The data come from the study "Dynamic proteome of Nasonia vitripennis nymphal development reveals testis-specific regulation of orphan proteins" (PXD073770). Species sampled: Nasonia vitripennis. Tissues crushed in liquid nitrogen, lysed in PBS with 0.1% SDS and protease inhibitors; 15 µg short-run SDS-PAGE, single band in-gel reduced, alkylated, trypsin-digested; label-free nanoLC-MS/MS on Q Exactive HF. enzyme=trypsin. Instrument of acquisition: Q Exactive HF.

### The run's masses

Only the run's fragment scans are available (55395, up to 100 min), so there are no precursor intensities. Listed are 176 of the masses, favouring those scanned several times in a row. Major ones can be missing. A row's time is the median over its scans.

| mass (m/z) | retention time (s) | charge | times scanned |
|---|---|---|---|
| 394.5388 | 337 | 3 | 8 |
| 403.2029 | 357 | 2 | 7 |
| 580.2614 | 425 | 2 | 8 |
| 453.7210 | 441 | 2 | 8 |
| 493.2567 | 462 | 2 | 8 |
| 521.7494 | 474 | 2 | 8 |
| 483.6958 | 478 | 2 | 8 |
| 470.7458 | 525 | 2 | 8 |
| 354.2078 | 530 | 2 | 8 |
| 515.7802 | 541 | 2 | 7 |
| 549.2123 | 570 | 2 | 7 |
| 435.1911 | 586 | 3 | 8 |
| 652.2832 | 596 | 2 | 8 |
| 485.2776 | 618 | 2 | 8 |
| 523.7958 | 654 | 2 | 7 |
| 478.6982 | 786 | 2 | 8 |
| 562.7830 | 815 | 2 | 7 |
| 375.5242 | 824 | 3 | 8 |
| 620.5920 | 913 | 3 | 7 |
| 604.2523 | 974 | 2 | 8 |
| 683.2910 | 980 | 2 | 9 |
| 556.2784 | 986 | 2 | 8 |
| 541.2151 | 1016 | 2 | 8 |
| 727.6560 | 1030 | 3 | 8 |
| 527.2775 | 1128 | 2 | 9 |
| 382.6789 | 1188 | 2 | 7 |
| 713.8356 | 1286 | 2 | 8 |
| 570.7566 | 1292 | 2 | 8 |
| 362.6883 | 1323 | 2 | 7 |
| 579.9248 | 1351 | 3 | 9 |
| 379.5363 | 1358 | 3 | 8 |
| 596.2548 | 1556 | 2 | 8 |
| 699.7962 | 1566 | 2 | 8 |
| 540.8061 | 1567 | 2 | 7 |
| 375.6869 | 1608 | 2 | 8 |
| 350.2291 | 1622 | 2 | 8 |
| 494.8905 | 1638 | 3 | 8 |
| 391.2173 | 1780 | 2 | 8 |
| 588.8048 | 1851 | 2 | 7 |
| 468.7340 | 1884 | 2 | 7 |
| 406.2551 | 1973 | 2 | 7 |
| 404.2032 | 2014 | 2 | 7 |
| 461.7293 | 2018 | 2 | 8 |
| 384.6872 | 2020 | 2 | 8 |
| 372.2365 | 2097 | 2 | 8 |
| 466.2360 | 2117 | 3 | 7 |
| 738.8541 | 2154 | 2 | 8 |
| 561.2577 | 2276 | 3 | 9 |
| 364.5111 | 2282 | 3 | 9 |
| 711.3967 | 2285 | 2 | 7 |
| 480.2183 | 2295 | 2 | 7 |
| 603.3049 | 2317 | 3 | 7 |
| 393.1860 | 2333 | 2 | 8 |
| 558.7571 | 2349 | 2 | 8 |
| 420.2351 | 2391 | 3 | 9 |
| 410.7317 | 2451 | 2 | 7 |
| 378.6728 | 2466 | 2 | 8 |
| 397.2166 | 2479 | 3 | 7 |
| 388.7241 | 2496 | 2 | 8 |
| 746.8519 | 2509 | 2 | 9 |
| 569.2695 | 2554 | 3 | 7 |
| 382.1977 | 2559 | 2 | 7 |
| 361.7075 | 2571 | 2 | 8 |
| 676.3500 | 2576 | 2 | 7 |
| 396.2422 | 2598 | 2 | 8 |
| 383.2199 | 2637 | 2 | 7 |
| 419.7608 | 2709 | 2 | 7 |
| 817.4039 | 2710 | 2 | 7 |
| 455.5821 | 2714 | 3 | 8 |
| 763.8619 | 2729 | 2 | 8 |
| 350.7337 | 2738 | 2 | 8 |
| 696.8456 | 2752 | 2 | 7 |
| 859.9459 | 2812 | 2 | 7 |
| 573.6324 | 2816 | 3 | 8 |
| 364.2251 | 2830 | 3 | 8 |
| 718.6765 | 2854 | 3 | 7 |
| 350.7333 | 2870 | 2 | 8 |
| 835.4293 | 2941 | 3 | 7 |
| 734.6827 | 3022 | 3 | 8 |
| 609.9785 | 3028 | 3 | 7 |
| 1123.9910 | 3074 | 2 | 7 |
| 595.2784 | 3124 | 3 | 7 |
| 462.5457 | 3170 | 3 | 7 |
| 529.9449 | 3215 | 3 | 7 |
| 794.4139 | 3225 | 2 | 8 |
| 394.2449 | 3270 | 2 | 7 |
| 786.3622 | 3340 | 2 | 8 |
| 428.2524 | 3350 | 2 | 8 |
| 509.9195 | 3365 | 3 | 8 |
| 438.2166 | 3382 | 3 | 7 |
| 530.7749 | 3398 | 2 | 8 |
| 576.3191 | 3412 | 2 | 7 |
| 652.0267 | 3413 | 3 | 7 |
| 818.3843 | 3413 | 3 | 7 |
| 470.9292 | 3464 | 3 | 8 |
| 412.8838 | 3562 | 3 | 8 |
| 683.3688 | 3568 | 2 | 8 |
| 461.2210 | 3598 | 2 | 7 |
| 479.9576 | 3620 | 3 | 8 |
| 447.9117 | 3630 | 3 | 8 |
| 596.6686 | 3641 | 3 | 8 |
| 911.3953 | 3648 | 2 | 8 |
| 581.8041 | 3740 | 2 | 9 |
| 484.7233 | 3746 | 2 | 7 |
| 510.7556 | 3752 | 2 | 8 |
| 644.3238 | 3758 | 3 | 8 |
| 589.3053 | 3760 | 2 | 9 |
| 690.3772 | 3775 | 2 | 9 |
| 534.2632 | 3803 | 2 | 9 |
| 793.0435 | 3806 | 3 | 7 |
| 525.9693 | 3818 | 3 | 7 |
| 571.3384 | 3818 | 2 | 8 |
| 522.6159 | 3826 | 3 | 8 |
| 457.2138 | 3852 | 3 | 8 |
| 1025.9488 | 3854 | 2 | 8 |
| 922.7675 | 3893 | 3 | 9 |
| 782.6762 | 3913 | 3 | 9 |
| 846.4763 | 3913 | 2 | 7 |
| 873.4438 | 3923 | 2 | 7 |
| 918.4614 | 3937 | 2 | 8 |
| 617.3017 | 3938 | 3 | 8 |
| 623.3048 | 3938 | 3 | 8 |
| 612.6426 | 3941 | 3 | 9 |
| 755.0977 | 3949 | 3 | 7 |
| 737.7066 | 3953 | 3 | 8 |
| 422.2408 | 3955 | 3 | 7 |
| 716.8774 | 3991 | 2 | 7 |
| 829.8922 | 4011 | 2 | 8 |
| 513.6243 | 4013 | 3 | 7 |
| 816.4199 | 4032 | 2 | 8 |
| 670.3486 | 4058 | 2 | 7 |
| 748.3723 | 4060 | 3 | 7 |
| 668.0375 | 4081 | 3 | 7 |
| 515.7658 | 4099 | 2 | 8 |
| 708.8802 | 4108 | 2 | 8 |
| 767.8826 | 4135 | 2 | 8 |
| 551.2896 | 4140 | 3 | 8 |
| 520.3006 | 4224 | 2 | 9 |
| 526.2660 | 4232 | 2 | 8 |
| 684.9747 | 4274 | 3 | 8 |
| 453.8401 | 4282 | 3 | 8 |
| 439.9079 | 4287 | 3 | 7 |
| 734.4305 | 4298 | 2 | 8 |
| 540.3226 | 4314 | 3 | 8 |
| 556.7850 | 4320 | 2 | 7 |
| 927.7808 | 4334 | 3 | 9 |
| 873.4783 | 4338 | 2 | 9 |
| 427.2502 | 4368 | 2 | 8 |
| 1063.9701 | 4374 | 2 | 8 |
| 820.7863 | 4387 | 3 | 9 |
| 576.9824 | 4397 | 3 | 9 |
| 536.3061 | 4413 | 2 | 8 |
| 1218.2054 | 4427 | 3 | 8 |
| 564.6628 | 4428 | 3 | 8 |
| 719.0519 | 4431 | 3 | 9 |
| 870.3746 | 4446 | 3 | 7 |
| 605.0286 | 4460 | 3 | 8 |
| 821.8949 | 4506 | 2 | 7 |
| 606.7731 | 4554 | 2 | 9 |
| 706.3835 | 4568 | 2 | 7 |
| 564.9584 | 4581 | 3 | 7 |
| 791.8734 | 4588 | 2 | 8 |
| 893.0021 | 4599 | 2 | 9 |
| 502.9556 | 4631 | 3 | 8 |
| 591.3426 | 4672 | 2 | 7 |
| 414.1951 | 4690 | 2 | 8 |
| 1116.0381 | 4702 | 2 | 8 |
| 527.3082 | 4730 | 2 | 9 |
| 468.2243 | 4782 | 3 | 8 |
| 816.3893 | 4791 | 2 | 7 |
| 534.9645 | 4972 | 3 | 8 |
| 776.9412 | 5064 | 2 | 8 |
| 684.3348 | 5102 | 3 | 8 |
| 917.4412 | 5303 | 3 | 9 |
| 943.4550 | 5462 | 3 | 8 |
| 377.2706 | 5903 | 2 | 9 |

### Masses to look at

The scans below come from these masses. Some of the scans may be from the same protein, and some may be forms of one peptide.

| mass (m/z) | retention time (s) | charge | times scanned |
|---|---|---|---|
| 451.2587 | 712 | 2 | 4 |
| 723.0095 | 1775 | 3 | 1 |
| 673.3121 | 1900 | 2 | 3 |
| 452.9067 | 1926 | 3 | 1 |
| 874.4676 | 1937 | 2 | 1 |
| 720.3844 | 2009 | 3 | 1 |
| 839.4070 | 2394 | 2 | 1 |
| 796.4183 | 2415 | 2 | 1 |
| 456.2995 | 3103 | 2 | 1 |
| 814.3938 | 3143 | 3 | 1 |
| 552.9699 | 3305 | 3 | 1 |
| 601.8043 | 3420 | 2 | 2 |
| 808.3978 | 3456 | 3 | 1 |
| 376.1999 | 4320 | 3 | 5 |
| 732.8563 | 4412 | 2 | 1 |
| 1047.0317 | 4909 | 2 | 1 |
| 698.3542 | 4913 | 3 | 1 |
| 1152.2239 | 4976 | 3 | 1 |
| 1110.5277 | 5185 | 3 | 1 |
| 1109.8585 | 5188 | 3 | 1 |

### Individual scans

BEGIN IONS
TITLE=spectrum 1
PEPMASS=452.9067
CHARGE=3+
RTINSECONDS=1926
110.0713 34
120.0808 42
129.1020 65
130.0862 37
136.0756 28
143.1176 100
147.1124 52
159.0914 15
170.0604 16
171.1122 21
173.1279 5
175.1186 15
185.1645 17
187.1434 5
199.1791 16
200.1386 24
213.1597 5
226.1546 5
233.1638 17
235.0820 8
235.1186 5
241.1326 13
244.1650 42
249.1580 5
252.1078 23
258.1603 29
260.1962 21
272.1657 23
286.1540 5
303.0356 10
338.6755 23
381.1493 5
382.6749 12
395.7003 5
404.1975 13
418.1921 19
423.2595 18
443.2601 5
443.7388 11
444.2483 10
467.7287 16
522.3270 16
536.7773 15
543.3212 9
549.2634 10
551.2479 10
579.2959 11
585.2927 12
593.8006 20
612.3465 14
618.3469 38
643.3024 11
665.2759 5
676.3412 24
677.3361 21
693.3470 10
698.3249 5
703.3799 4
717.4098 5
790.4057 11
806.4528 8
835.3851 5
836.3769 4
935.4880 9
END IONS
Assignment: AVNHEFHVYLK
Est. probability: 99%
Explained peaks: {"110.0713": "Imm-H", "120.0808": "Imm-F", "129.1020": "y(1)-18", "130.0862": "y(1)-17", "136.0756": "Imm-Y", "143.1176": "a(2)", "147.1124": "y(1)", "171.1122": "b(2)", "252.1078": "int(NH)", "260.1962": "y(2)", "381.1493": "int(NHE)", "404.1975": "b(4)-18", "418.1921": "b(7)^2+", "423.2595": "y(3)", "467.7287": "b(8)^2+", "522.3270": "y(4)", "536.7773": "y(8)^2+", "549.2634": "b(9)^2+", "551.2479": "b(5)", "585.2927": "y(9)-17^2+", "593.8006": "y(9)^2+", "698.3249": "b(6)", "806.4528": "y(6)", "835.3851": "b(7)", "935.4880": "y(7)"}

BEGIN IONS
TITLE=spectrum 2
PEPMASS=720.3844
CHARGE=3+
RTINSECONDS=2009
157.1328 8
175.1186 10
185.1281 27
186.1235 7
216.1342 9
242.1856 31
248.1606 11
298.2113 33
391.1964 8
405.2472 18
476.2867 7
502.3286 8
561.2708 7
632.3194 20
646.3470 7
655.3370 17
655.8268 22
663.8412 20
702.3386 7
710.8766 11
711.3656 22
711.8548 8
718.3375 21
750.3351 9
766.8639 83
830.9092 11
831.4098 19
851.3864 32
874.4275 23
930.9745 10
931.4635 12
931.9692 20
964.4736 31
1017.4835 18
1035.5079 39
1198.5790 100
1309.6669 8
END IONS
Assignment: IAILSKPPPSHGEAQPC[+57.0215]VTR as its M+1 isotope
Est. probability: 99%
Explained peaks: {"157.1328": "a(2)", "175.1186": "y(1)", "185.1281": "b(2)", "298.2113": "b(3)", "632.3194": "y(5)", "718.3375": "y(13)^2+", "766.8639": "y(14)^2+", "830.9092": "y(15)^2+", "831.4098": "y(7)", "874.4275": "y(16)^2+", "930.9745": "y(17)^2+", "1017.4835": "y(9)"}

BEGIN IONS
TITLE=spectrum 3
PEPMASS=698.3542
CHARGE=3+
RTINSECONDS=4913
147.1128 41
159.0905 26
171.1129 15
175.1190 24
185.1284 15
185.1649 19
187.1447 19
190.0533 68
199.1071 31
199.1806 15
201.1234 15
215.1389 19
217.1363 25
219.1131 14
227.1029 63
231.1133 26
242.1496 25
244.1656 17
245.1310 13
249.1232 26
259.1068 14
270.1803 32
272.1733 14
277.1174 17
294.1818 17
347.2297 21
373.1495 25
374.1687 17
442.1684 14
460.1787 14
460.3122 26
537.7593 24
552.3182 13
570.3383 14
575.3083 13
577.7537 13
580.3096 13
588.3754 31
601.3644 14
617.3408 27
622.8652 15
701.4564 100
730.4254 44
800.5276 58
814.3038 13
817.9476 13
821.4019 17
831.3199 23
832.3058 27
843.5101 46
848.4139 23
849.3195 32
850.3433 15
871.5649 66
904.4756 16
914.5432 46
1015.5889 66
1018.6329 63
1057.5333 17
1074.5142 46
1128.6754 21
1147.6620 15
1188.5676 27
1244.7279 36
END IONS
Assignment: EFNSENQPEFAVIQLTVK
Est. probability: 99%
Explained peaks: {"147.1128": "y(1)", "249.1232": "a(2)", "259.1068": "b(2)-18", "277.1174": "b(2)", "347.2297": "y(3)", "373.1495": "b(3)-18", "374.1687": "int(PEF)", "460.1787": "b(4)-18", "460.3122": "y(4)", "588.3754": "y(5)", "622.8652": "y(11)^2+", "701.4564": "y(6)", "800.5276": "y(7)", "831.3199": "b(7)-18", "832.3058": "b(7)-17", "871.5649": "y(8)", "1018.6329": "y(9)", "1147.6620": "y(10)", "1244.7279": "y(11)"}

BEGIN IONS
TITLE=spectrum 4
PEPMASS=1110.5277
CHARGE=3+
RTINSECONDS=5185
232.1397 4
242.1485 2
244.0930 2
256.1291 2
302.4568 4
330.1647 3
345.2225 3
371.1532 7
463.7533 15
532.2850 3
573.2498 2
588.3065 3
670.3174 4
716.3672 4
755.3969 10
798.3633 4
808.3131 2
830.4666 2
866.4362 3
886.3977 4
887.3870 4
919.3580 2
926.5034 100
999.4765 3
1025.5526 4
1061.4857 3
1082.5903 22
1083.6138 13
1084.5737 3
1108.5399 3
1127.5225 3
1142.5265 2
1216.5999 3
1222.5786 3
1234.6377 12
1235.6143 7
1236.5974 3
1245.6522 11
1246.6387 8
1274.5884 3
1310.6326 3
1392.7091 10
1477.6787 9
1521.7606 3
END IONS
Assignment: SEIPASDWLQFDSSNQEFYGVPLQQDIGR as its M+3 isotope
Est. probability: 90%
Lower-ranked matches: SEIPASDWLQFDSSN[+0.9840]QEFYGVPLQQDIGR as its M+2 isotope [5%]
Explained peaks (best match): {"232.1397": "y(2)", "242.1485": "int(LQ)", "244.0930": "int(QD)", "256.1291": "int(PAS)", "330.1647": "b(3)", "345.2225": "y(3)", "371.1532": "int(PASD)", "463.7533": "y(8)^2+", "588.3065": "y(5)", "670.3174": "int(PASDWL)", "716.3672": "y(6)", "886.3977": "b(8)", "926.5034": "y(8)", "999.4765": "b(9)", "1082.5903": "y(10)", "1127.5225": "b(10)", "1245.6522": "y(11)", "1274.5884": "b(11)", "1392.7091": "y(12)", "1521.7606": "y(13)"}

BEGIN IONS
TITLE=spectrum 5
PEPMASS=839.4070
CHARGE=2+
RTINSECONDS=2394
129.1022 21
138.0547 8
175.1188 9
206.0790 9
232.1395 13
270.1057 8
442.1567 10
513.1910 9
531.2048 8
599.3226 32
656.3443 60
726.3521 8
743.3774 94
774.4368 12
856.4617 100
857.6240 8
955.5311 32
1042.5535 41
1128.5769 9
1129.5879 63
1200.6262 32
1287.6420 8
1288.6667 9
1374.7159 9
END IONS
Assignment: ESSSSASSVLSGPGNVGR
Est. probability: 99%
Explained peaks: {"175.1188": "y(1)", "232.1395": "y(2)", "531.2048": "b(6)-18", "599.3226": "y(6)", "656.3443": "y(7)", "726.3521": "y(8)-17", "743.3774": "y(8)", "856.4617": "y(9)", "955.5311": "y(10)", "1042.5535": "y(11)", "1129.5879": "y(12)", "1200.6262": "y(13)", "1287.6420": "y(14)"}

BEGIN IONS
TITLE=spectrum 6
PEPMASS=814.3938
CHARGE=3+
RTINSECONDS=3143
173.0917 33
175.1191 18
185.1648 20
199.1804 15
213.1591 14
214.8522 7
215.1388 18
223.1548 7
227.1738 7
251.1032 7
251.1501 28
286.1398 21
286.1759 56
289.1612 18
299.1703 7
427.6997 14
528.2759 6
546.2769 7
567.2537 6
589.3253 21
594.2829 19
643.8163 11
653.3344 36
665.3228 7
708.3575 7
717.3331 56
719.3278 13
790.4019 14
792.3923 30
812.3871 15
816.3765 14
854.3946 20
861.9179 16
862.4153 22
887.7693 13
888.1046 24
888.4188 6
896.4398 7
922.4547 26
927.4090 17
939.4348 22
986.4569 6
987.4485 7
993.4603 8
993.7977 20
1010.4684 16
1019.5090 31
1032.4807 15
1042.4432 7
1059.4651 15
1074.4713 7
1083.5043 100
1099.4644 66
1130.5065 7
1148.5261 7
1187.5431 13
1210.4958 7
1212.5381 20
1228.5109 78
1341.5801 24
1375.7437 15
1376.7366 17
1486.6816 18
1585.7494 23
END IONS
Assignment: DREGLEATDSLVAEVHPSPNM[+15.9949]R as its M+2 isotope
Est. probability: 85%
Explained peaks: {"175.1191": "y(1)", "286.1398": "b(5)^2+", "427.6997": "y(7)^2+", "594.2829": "b(11)^2+", "643.8163": "b(12)^2+", "653.3344": "y(6)-64", "717.3331": "y(6)", "792.3923": "precursor-64^3+", "854.3946": "y(7)", "861.9179": "b(16)^2+", "862.4153": "b(16)^2+ iso1", "987.4485": "b(9)", "1074.4713": "b(10)", "1187.5431": "b(11)", "1486.6816": "b(14)", "1585.7494": "b(15)"}

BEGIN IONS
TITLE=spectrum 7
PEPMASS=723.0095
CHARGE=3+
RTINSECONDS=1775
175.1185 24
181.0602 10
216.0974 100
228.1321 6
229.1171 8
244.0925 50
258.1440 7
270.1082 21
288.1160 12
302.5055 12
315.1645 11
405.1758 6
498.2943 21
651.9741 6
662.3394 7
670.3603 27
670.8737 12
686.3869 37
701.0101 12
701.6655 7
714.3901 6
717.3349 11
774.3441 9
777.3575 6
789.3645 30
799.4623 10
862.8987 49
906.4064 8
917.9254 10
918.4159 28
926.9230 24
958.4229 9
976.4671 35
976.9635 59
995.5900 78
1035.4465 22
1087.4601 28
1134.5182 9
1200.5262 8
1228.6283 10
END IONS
Assignment: SQVQFGEEKVEEDEETKR
Est. probability: 99%
Explained peaks: {"175.1185": "y(1)", "216.0974": "b(2)", "228.1321": "int(QV)", "229.1171": "int(VE)", "258.1440": "y(4)-18^2+", "315.1645": "b(3)", "662.3394": "y(5)", "717.3349": "precursor-17^3+", "777.3575": "y(6)", "789.3645": "y(13)^2+", "862.8987": "y(14)^2+", "906.4064": "y(7)", "917.9254": "y(15)-18^2+", "918.4159": "y(15)-17^2+", "926.9230": "y(15)^2+", "976.4671": "y(16)^2+", "976.9635": "y(16)^2+ iso1", "1035.4465": "y(8)", "1134.5182": "y(9)"}

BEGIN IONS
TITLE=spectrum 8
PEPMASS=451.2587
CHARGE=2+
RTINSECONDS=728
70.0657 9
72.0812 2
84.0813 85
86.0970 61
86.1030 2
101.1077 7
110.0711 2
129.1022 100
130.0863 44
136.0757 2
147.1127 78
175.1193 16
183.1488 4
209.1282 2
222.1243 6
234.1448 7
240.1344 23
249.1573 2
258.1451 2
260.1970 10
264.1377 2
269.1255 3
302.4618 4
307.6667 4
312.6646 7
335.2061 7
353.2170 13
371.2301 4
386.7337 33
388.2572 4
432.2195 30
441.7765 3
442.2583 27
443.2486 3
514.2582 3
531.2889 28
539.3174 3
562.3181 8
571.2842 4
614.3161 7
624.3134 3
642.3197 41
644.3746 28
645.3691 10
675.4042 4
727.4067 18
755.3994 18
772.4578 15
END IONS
Assignment: not identified
A peptide near this m/z would explain some peaks: ERVEGAIK [z=2] - y(1) 147.1127, y(2) 260.1970, y(4) 388.2572, b(4) 514.2582, b(5) 571.2842, b(6) 642.3197, b(7) 755.3994

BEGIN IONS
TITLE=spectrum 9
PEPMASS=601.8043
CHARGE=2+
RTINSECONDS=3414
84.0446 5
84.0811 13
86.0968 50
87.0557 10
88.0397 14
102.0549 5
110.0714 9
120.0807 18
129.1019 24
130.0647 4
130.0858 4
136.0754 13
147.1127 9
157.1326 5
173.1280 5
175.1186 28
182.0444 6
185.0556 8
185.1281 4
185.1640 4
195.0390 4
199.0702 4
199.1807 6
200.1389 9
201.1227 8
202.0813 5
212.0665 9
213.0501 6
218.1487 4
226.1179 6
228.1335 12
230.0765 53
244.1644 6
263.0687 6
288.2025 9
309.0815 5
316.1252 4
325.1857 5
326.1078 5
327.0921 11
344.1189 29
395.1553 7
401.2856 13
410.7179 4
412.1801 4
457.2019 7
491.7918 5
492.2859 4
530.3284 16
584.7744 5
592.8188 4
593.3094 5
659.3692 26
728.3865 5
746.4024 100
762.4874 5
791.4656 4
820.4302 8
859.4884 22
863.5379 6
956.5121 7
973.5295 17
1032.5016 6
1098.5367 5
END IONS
Assignment: DNNLSEELIR
Est. probability: 99%
Explained peaks: {"84.0446": "Imm-E-18", "86.0968": "Imm-L/I", "87.0557": "Imm-N", "88.0397": "a(1)", "102.0549": "Imm-E", "173.1280": "int(LS-28)", "175.1186": "y(1)", "200.1389": "int(NL-28)", "201.1227": "int(LS)", "202.0813": "a(2)", "212.0665": "b(2)-18", "213.0501": "b(2)-17", "228.1335": "int(NL)", "230.0765": "b(2)", "288.2025": "y(2)", "316.1252": "a(3)", "326.1078": "b(3)-18", "327.0921": "b(3)-17", "344.1189": "b(3)", "401.2856": "y(3)", "457.2019": "b(4)", "530.3284": "y(4)", "659.3692": "y(5)", "728.3865": "y(6)-18", "746.4024": "y(6)", "859.4884": "y(7)", "973.5295": "y(8)"}

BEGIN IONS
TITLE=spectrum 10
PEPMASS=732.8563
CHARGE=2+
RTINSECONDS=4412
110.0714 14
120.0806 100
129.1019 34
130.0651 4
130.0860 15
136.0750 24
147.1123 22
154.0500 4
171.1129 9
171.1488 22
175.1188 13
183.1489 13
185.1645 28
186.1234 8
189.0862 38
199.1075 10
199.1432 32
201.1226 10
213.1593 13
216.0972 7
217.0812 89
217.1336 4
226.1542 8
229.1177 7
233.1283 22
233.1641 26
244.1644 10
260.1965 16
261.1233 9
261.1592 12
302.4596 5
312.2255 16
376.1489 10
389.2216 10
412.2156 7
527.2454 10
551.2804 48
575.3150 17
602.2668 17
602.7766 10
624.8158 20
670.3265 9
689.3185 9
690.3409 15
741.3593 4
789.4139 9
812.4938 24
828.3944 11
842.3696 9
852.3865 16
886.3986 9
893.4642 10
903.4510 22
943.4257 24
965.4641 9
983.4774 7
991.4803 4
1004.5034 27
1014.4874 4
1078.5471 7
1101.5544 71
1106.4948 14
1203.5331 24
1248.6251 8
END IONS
Assignment: SEFPTNVDWELK
Est. probability: 99%
Explained peaks: {"120.0806": "Imm-F", "129.1019": "y(1)-18", "130.0860": "y(1)-17", "147.1123": "y(1)", "171.1129": "int(PT-28)", "189.0862": "a(2)", "199.1075": "int(PT)", "216.0972": "int(TN)", "217.0812": "b(2)", "260.1965": "y(2)", "412.2156": "int(PTNV)", "527.2454": "int(PTNVD)", "551.2804": "y(9)^2+", "575.3150": "y(4)", "624.8158": "y(10)^2+", "690.3409": "y(5)", "789.4139": "y(6)", "903.4510": "y(7)", "1004.5034": "y(8)", "1101.5544": "y(9)", "1248.6251": "y(10)"}

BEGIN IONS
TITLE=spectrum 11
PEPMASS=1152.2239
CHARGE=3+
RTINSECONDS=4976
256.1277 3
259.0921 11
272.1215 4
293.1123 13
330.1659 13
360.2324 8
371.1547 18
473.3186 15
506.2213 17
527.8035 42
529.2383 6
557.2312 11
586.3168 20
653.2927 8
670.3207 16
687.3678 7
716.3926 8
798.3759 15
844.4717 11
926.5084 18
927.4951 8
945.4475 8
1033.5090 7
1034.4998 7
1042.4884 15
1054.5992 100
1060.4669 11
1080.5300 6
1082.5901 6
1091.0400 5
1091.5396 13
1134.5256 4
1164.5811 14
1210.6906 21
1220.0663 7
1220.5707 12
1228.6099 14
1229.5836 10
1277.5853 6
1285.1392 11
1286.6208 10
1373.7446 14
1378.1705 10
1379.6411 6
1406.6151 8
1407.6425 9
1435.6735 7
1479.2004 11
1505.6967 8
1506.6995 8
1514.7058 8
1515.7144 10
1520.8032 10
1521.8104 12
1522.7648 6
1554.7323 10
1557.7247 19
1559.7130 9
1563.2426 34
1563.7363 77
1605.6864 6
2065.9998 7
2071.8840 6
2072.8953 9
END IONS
Assignment: SEIPASDWLQFDSSNQEFYGVPLQQDIGRK
Est. probability: 99%
Explained peaks: {"256.1277": "int(PAS)", "330.1659": "b(3)", "360.2324": "y(3)", "371.1547": "int(PASD)", "473.3186": "y(4)", "527.8035": "y(9)^2+", "557.2312": "int(PASDW)", "670.3207": "int(PASDWL)", "687.3678": "y(12)^2+", "716.3926": "y(6)", "844.4717": "y(7)", "1033.5090": "y(18)^2+", "1054.5992": "y(9)", "1091.0400": "y(19)^2+", "1164.5811": "y(20)^2+", "1210.6906": "y(11)", "1220.0663": "y(21)-17^2+", "1220.5707": "y(21)-17^2+ iso1", "1228.6099": "y(21)^2+", "1285.1392": "y(22)^2+", "1373.7446": "y(12)", "1378.1705": "y(23)^2+", "1435.6735": "y(24)^2+", "1479.2004": "y(25)^2+", "1505.6967": "y(26)-18^2+", "1514.7058": "y(26)^2+", "1520.8032": "y(13)", "1521.8104": "y(13) iso1", "1554.7323": "y(27)-17^2+", "1563.2426": "y(27)^2+", "1563.7363": "y(27)^2+ iso1", "2065.9998": "y(18)"}

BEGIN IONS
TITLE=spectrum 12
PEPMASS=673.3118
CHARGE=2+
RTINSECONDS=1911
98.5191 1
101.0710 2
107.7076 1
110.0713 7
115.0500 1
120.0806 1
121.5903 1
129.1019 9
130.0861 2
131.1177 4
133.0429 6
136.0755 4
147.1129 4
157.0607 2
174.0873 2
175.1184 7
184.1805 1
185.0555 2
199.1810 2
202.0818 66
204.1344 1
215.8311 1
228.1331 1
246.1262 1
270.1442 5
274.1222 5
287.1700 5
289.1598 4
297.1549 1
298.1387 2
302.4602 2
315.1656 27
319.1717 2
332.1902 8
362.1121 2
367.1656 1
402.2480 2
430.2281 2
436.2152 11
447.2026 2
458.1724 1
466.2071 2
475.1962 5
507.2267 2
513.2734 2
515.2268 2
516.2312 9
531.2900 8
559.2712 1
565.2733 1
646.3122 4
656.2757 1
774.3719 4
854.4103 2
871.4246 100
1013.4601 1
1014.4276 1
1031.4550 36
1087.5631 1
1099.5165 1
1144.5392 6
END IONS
Assignment: SNIC[+57.0215]PQDEINR
Est. probability: 99%
Explained peaks: {"101.0710": "Imm-Q", "133.0429": "Imm-C(cam)", "174.0873": "a(2)", "175.1184": "y(1)", "185.0555": "b(2)-17", "202.0818": "b(2)", "228.1331": "int(NI)", "246.1262": "int(IC[+57.0215]-28)", "274.1222": "int(IC[+57.0215])", "287.1700": "a(3)", "289.1598": "y(2)", "297.1549": "b(3)-18", "298.1387": "b(3)-17", "315.1656": "b(3)", "402.2480": "y(3)", "436.2152": "y(7)^2+", "447.2026": "a(4)", "458.1724": "b(4)-17", "475.1962": "b(4)", "507.2267": "y(8)-18^2+", "513.2734": "y(4)-18", "516.2312": "y(8)^2+", "531.2900": "y(4)", "646.3122": "y(5)", "774.3719": "y(6)", "871.4246": "y(7)", "1014.4276": "y(8)-17", "1031.4550": "y(8)", "1144.5392": "y(9)"}

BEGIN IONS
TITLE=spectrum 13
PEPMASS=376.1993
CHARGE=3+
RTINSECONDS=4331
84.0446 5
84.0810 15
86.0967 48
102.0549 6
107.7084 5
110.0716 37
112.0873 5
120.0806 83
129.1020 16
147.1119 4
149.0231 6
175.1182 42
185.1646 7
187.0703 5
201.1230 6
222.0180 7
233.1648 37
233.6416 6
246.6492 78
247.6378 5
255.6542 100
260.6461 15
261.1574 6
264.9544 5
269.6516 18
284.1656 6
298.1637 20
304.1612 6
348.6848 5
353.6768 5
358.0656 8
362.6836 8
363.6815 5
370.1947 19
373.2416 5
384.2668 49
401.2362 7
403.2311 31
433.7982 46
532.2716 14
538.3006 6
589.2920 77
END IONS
Assignment: unknown

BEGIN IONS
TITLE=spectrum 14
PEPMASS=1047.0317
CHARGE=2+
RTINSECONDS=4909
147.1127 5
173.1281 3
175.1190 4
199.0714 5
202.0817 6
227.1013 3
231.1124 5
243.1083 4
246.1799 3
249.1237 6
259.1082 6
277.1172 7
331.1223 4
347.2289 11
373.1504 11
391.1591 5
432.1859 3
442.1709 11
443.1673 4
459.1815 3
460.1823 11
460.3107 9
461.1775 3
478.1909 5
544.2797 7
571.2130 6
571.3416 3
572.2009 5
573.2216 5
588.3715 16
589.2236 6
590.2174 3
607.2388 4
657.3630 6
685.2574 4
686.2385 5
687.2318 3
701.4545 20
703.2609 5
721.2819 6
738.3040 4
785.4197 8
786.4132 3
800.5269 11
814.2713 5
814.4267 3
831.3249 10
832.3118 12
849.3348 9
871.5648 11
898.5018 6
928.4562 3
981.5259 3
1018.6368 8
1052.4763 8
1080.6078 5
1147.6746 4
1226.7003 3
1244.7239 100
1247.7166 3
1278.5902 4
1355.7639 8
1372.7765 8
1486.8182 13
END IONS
Same neutral mass as scan 3, in a different charge state and at about the same time. The peaks in common include that scan's y(4), y(5), y(6), y(7), y(8), y(9), y(10) and y(11).
Assignment: EFNSENQPEFAVIQLTVK
Est. probability: 99%
Explained peaks: {"147.1127": "y(1)", "202.0817": "int(NS)", "227.1013": "int(PE)", "243.1083": "int(NQ)", "246.1799": "y(2)", "249.1237": "a(2)", "259.1082": "b(2)-18", "277.1172": "b(2)", "331.1223": "int(NSE)", "347.2289": "y(3)", "373.1504": "b(3)-18", "391.1591": "b(3)", "459.1815": "int(SENQ)", "460.1823": "b(4)-18", "460.3107": "y(4)", "478.1909": "b(4)", "544.2797": "int(PEFAV)", "571.3416": "y(5)-17", "588.3715": "y(5)", "589.2236": "b(5)-18", "590.2174": "b(5)-17", "607.2388": "b(5)", "657.3630": "int(PEFAVI)", "701.4545": "y(6)", "703.2609": "b(6)-18", "721.2819": "b(6)", "800.5269": "y(7)", "831.3249": "b(7)-18", "832.3118": "b(7)-17", "849.3348": "b(7)", "871.5648": "y(8)", "1018.6368": "y(9)", "1147.6746": "y(10)", "1226.7003": "y(11)-18", "1244.7239": "y(11)", "1355.7639": "y(12)-17", "1372.7765": "y(12)", "1486.8182": "y(13)"}

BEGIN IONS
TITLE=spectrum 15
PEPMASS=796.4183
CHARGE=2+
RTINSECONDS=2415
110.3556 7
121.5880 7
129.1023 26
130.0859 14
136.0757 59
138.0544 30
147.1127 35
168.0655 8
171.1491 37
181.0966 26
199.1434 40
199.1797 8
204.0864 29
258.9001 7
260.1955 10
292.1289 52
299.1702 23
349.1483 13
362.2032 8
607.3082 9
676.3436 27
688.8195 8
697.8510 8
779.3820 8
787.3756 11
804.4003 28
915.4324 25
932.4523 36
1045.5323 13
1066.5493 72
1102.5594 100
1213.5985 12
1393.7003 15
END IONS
Assignment: VVYQGLQQC[+57.0215]QQIK
Est. probability: 99%
Explained peaks: {"129.1023": "y(1)-18", "130.0859": "y(1)-17", "136.0757": "Imm-Y", "147.1127": "y(1)", "171.1491": "a(2)", "199.1434": "b(2)", "260.1955": "y(2)", "292.1289": "int(YQ)", "299.1702": "int(QGL)", "349.1483": "int(YQG)", "362.2032": "b(3)", "607.3082": "y(10)-17^2+", "676.3436": "y(5)", "787.3756": "y(6)-17", "804.4003": "y(6)", "915.4324": "y(7)-17", "932.4523": "y(7)", "1045.5323": "y(8)", "1102.5594": "y(9)", "1213.5985": "y(10)-17", "1393.7003": "y(11)"}

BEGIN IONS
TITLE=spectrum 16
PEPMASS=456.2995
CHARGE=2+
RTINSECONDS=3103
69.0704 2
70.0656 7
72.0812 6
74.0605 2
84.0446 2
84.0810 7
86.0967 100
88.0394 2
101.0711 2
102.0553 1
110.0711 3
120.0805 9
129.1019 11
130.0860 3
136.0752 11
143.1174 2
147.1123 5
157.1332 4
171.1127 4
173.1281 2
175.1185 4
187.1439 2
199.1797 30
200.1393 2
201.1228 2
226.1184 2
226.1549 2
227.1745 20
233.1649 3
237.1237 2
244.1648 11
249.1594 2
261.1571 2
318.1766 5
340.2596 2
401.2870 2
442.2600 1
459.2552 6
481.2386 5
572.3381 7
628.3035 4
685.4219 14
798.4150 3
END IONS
Assignment: ILLLSQPK
Est. probability: 85%
Explained peaks: {"70.0656": "Imm-P", "84.0446": "Imm-Q-17", "84.0810": "Imm-K-17", "86.0967": "Imm-L/I", "101.0711": "Imm-Q", "129.1019": "y(1)-18", "130.0860": "y(1)-17", "147.1123": "y(1)", "173.1281": "int(LS-28)", "199.1797": "a(2)", "201.1228": "int(LS)", "226.1184": "int(QP)", "226.1549": "y(2)-18", "227.1745": "b(2)", "244.1648": "y(2)", "340.2596": "b(3)", "459.2552": "y(4)", "572.3381": "y(5)", "685.4219": "y(6)"}
Probable second peptide in the scan: IGLFYGNK [z=2] - b(2) 171.1127, y(2) 261.1571, y(3) 318.1766, y(4) 481.2386, y(5) 628.3035, y(7) 798.4150

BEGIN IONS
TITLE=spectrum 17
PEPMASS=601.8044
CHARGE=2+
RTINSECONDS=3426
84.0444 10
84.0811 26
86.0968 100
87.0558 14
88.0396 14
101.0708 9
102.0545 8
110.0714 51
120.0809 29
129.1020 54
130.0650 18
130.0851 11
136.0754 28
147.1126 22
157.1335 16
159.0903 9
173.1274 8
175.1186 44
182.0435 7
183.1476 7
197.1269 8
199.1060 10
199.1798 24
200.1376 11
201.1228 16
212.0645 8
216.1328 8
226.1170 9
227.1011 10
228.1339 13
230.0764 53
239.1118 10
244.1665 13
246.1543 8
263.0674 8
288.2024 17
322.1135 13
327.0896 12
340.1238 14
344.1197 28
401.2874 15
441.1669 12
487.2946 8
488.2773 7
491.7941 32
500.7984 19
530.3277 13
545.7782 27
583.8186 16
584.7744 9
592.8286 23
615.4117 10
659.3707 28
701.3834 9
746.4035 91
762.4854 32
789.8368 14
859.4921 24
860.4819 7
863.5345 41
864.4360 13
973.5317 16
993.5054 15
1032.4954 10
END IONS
Same precursor as scan 9 and at about the same time. The peaks in common include that scan's y(1), y(2), y(3), y(4), y(5), y(6), y(7) and y(8).
Assignment: DNNLSEELIR
Est. probability: 99%
Explained peaks: {"84.0444": "Imm-E-18", "86.0968": "Imm-L/I", "87.0558": "Imm-N", "88.0396": "a(1)", "102.0545": "Imm-E", "175.1186": "y(1)", "212.0645": "b(2)-18", "230.0764": "b(2)", "288.2024": "y(2)", "327.0896": "b(3)-17", "344.1197": "b(3)", "401.2874": "y(3)", "530.3277": "y(4)", "659.3707": "y(5)", "746.4035": "y(6)", "859.4921": "y(7)", "973.5317": "y(8)"}

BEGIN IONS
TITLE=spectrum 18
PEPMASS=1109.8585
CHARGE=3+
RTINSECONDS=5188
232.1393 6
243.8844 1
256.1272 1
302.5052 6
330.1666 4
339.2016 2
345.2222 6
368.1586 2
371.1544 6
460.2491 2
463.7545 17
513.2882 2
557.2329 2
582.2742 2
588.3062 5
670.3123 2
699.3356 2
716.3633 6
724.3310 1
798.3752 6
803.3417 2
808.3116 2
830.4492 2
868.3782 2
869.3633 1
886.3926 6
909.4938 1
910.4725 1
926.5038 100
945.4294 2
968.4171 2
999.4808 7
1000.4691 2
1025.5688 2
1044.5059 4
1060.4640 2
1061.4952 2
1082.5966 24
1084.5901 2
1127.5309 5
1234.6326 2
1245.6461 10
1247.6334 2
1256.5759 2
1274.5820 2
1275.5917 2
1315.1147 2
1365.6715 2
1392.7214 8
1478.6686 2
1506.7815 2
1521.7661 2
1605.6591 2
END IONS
Assignment: SEIPASDWLQFDSSNQEFYGVPLQQDIGR as its M+1 isotope
Est. probability: 85%
Lower-ranked matches: SEIPASDWLQFDSSN[+0.9840]QEFYGVPLQQDIGR [10%]
Explained peaks (best match): {"232.1393": "y(2)", "256.1272": "int(PAS)", "330.1666": "b(3)", "339.2016": "int(PLQ)", "345.2222": "y(3)", "368.1586": "int(FYG)", "371.1544": "int(PASD)", "460.2491": "y(4)", "463.7545": "y(8)^2+", "513.2882": "y(9)^2+", "557.2329": "int(PASDW)", "588.3062": "y(5)", "670.3123": "int(PASDWL)", "699.3356": "y(6)-17", "716.3633": "y(6)", "868.3782": "b(8)-18", "886.3926": "b(8)", "926.5038": "y(8)", "999.4808": "b(9)", "1025.5688": "y(9)", "1082.5966": "y(10)", "1127.5309": "b(10)", "1245.6461": "y(11)", "1256.5759": "b(11)-18", "1274.5820": "b(11)", "1275.5917": "b(11) iso1", "1392.7214": "y(12)", "1521.7661": "y(13)"}

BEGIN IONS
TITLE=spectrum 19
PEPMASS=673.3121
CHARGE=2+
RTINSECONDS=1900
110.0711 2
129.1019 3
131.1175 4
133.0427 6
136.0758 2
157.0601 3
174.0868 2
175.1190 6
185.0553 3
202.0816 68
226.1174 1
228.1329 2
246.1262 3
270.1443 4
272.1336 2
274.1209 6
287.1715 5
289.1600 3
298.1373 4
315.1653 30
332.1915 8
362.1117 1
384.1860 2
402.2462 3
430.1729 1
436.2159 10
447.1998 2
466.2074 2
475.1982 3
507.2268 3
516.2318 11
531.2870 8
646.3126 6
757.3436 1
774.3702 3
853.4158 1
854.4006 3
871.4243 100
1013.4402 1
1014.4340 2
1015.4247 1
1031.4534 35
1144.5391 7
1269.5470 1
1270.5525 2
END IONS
The same precursor as scan 12 and at about the same time. Shared peaks include scan 12's y(4), y(5), y(6), y(7), y(7)^2+, y(8), y(8)^2+ and y(9).
Assignment: SNIC[+57.0215]PQDEINR
Est. probability: 99%
Explained peaks: {"133.0427": "Imm-C(cam)", "174.0868": "a(2)", "175.1190": "y(1)", "185.0553": "b(2)-17", "202.0816": "b(2)", "226.1174": "int(PQ)", "228.1329": "int(NI)", "246.1262": "int(IC[+57.0215]-28)", "272.1336": "y(2)-17", "274.1209": "int(IC[+57.0215])", "287.1715": "a(3)", "289.1600": "y(2)", "298.1373": "b(3)-17", "315.1653": "b(3)", "402.2462": "y(3)", "436.2159": "y(7)^2+", "447.1998": "a(4)", "475.1982": "b(4)", "507.2268": "y(8)-18^2+", "516.2318": "y(8)^2+", "531.2870": "y(4)", "646.3126": "y(5)", "757.3436": "y(6)-17", "774.3702": "y(6)", "853.4158": "y(7)-18", "854.4006": "y(7)-17", "871.4243": "y(7)", "1013.4402": "y(8)-18", "1014.4340": "y(8)-17", "1031.4534": "y(8)", "1144.5391": "y(9)"}

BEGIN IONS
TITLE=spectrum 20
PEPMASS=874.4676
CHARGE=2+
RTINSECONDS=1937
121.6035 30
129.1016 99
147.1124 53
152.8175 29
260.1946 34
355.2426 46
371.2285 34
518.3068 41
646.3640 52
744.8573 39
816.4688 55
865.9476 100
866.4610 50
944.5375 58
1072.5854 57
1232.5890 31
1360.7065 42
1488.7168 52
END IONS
Against scan 15, this peptide measures about 156.10 Da heavier. Shared peaks include that scan's y(1) and y(2). Moved by the same mass: that scan's b(2) to 355.2426 (b(3) here), b(3) to 518.3068 (b(4) here).
Assignment: RVVYQGLQQC[+57.0215]QQIK
Est. probability: 99%
Explained peaks: {"129.1016": "y(1)-18", "147.1124": "y(1)", "260.1946": "y(2)", "355.2426": "b(3)", "371.2285": "y(3)-17", "518.3068": "b(4)", "646.3640": "b(5)", "816.4688": "b(7)", "865.9476": "precursor-17^2+", "944.5375": "b(8)", "1072.5854": "b(9)", "1488.7168": "b(12)"}

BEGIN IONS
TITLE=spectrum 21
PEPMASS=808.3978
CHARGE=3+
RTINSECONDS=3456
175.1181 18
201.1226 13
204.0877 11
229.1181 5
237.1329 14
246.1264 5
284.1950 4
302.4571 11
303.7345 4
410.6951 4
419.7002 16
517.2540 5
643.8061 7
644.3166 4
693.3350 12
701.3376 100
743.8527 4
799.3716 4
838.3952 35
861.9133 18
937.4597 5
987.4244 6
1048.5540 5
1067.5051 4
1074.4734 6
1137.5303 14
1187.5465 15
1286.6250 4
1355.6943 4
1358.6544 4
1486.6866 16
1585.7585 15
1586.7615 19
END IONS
Assignment: DREGLEATDSLVAEVHPSPNMR
Est. probability: 90%
Explained peaks: {"175.1181": "y(1)", "201.1226": "int(SL)", "229.1181": "int(EV)", "237.1329": "int(VH)", "284.1950": "int(LVA)", "410.6951": "y(7)-18^2+", "419.7002": "y(7)^2+", "517.2540": "y(4)", "643.8061": "b(12)^2+", "701.3376": "y(6)", "743.8527": "b(14)^2+", "838.3952": "y(7)", "861.9133": "b(16)^2+", "937.4597": "y(8)", "987.4244": "b(9)", "1067.5051": "y(20)-18^2+", "1074.4734": "b(10)", "1137.5303": "y(10)", "1187.5465": "b(11)", "1286.6250": "b(12)", "1486.6866": "b(14)", "1585.7585": "b(15)", "1586.7615": "b(15) iso1"}

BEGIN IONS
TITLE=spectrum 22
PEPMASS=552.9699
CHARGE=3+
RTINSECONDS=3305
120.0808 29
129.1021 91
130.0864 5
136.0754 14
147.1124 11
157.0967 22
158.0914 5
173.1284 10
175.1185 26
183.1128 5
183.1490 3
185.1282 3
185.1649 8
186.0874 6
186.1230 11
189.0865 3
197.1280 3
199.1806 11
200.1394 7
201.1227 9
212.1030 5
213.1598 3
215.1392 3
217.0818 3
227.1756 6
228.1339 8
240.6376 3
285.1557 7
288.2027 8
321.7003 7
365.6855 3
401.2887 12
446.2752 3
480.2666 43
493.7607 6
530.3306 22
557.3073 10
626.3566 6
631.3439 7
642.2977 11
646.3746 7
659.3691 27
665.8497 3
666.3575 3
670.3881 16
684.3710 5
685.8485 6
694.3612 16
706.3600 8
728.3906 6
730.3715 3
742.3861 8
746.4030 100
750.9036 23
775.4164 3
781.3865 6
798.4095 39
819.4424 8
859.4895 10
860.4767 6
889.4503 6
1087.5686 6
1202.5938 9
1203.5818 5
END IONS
Relative to scan 17, this peptide measures about 454.29 Da heavier. Recurring here: scan 17's y(1), y(2), y(3), y(4), y(5), y(6) and y(7). Shifted by that mass: that scan's b(2) to 684.3710 (b(7) here), b(3) to 798.4095 (b(8) here).
Assignment: GVLGKDNNLSEELIR
Est. probability: 99%
Explained peaks: {"129.1021": "a(2)", "157.0967": "b(2)", "158.0914": "y(1)-17", "173.1284": "int(LS-28)", "175.1185": "y(1)", "183.1128": "int(LS-18)", "185.1649": "int(VL-28)", "186.1230": "int(GK)", "189.0865": "int(SE-28)", "199.1806": "int(LI-28)", "200.1394": "int(NL-28)", "201.1227": "int(LS)", "213.1598": "int(VL)", "217.0818": "int(SE)", "227.1756": "int(LI)", "228.1339": "int(NL)", "288.2027": "y(2)", "401.2887": "y(3)", "530.3306": "y(4)", "659.3691": "y(5)", "665.8497": "y(11)^2+", "666.3575": "b(7)-18", "684.3710": "b(7)", "685.8485": "y(12)-17^2+", "694.3612": "y(12)^2+", "728.3906": "y(6)-18", "742.3861": "y(13)-17^2+", "746.4030": "y(6)", "750.9036": "y(13)^2+", "781.3865": "b(8)-17", "798.4095": "b(8)", "859.4895": "y(7)", "1087.5686": "y(9)", "1202.5938": "y(10)"}
Probable second peptide in the scan: ALRDTLPNEADLSIK [z=3] - y(1) 147.1124, b(2) 185.1282, b(5) 557.3073, y(6) 646.3746, b(6) 670.3881, y(7) 775.4164

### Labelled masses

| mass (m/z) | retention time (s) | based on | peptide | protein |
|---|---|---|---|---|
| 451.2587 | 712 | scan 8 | not assigned | - |
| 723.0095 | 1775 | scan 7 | SQVQFGEEKVEEDEETKR | Uncharacterized protein (A0A7M7HBE1) |
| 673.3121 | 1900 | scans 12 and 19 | SNIC[+57.0215]PQDEINR | Dystroglycan 1 (A0A7M7QWC8) |
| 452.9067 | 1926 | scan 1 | AVNHEFHVYLK | Dystroglycan 1 (A0A7M7QWC8) |
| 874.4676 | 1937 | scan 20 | RVVYQGLQQC[+57.0215]QQIK | Dystroglycan 1 (A0A7M7QWC8) |
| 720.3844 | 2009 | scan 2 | IAILSKPPPSHGEAQPC[+57.0215]VTR as its M+1 isotope | Uncharacterized protein (A0A7M7HBE1) |
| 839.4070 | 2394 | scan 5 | ESSSSASSVLSGPGNVGR | Dystroglycan 1 (A0A7M7QWC8) |
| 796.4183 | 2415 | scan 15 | VVYQGLQQC[+57.0215]QQIK | Dystroglycan 1 (A0A7M7QWC8) |
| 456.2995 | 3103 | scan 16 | ILLLSQPK | Uncharacterized protein (A0A7M7HBE1) |
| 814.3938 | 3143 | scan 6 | DREGLEATDSLVAEVHPSPNM[+15.9949]R as its M+2 isotope | Dystroglycan 1 (A0A7M7QWC8) |
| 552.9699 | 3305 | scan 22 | GVLGKDNNLSEELIR | Dystroglycan 1 (A0A7M7QWC8) |
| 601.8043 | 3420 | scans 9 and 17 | DNNLSEELIR | Dystroglycan 1 (A0A7M7QWC8) |
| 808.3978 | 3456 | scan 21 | DREGLEATDSLVAEVHPSPNMR | Dystroglycan 1 (A0A7M7QWC8) |
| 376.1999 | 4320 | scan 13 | not assigned | - |
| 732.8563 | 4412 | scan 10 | SEFPTNVDWELK | Dystroglycan 1 (A0A7M7QWC8) |
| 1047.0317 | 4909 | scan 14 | EFNSENQPEFAVIQLTVK | Dystroglycan 1 (A0A7M7QWC8) |
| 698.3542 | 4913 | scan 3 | EFNSENQPEFAVIQLTVK | Dystroglycan 1 (A0A7M7QWC8) |
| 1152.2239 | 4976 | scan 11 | SEIPASDWLQFDSSNQEFYGVPLQQDIGRK | Dystroglycan 1 (A0A7M7QWC8) |
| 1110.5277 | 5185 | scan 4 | SEIPASDWLQFDSSNQEFYGVPLQQDIGR as its M+3 isotope | Dystroglycan 1 (A0A7M7QWC8) |
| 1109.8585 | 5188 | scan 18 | SEIPASDWLQFDSSNQEFYGVPLQQDIGR as its M+1 isotope | Dystroglycan 1 (A0A7M7QWC8) |

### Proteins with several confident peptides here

- Scans 1, 3, 4, 5, 6, 9, 10, 11, 12, 14, 15, 17, 18, 19, 20, 21 and 22: 12 peptides of Dystroglycan 1 (A0A7M7QWC8). These scans cover residues 222-239, 842-852, 857-868, 909-919, 949-962, 1017-1046, 1054-1075 and 1153-1185 of its 1355 residues.
- Scans 2, 7 and 16: 3 peptides of Uncharacterized protein (A0A7M7HBE1). These scans cover residues 83-102, 327-344 and 380-387 of its 572 residues.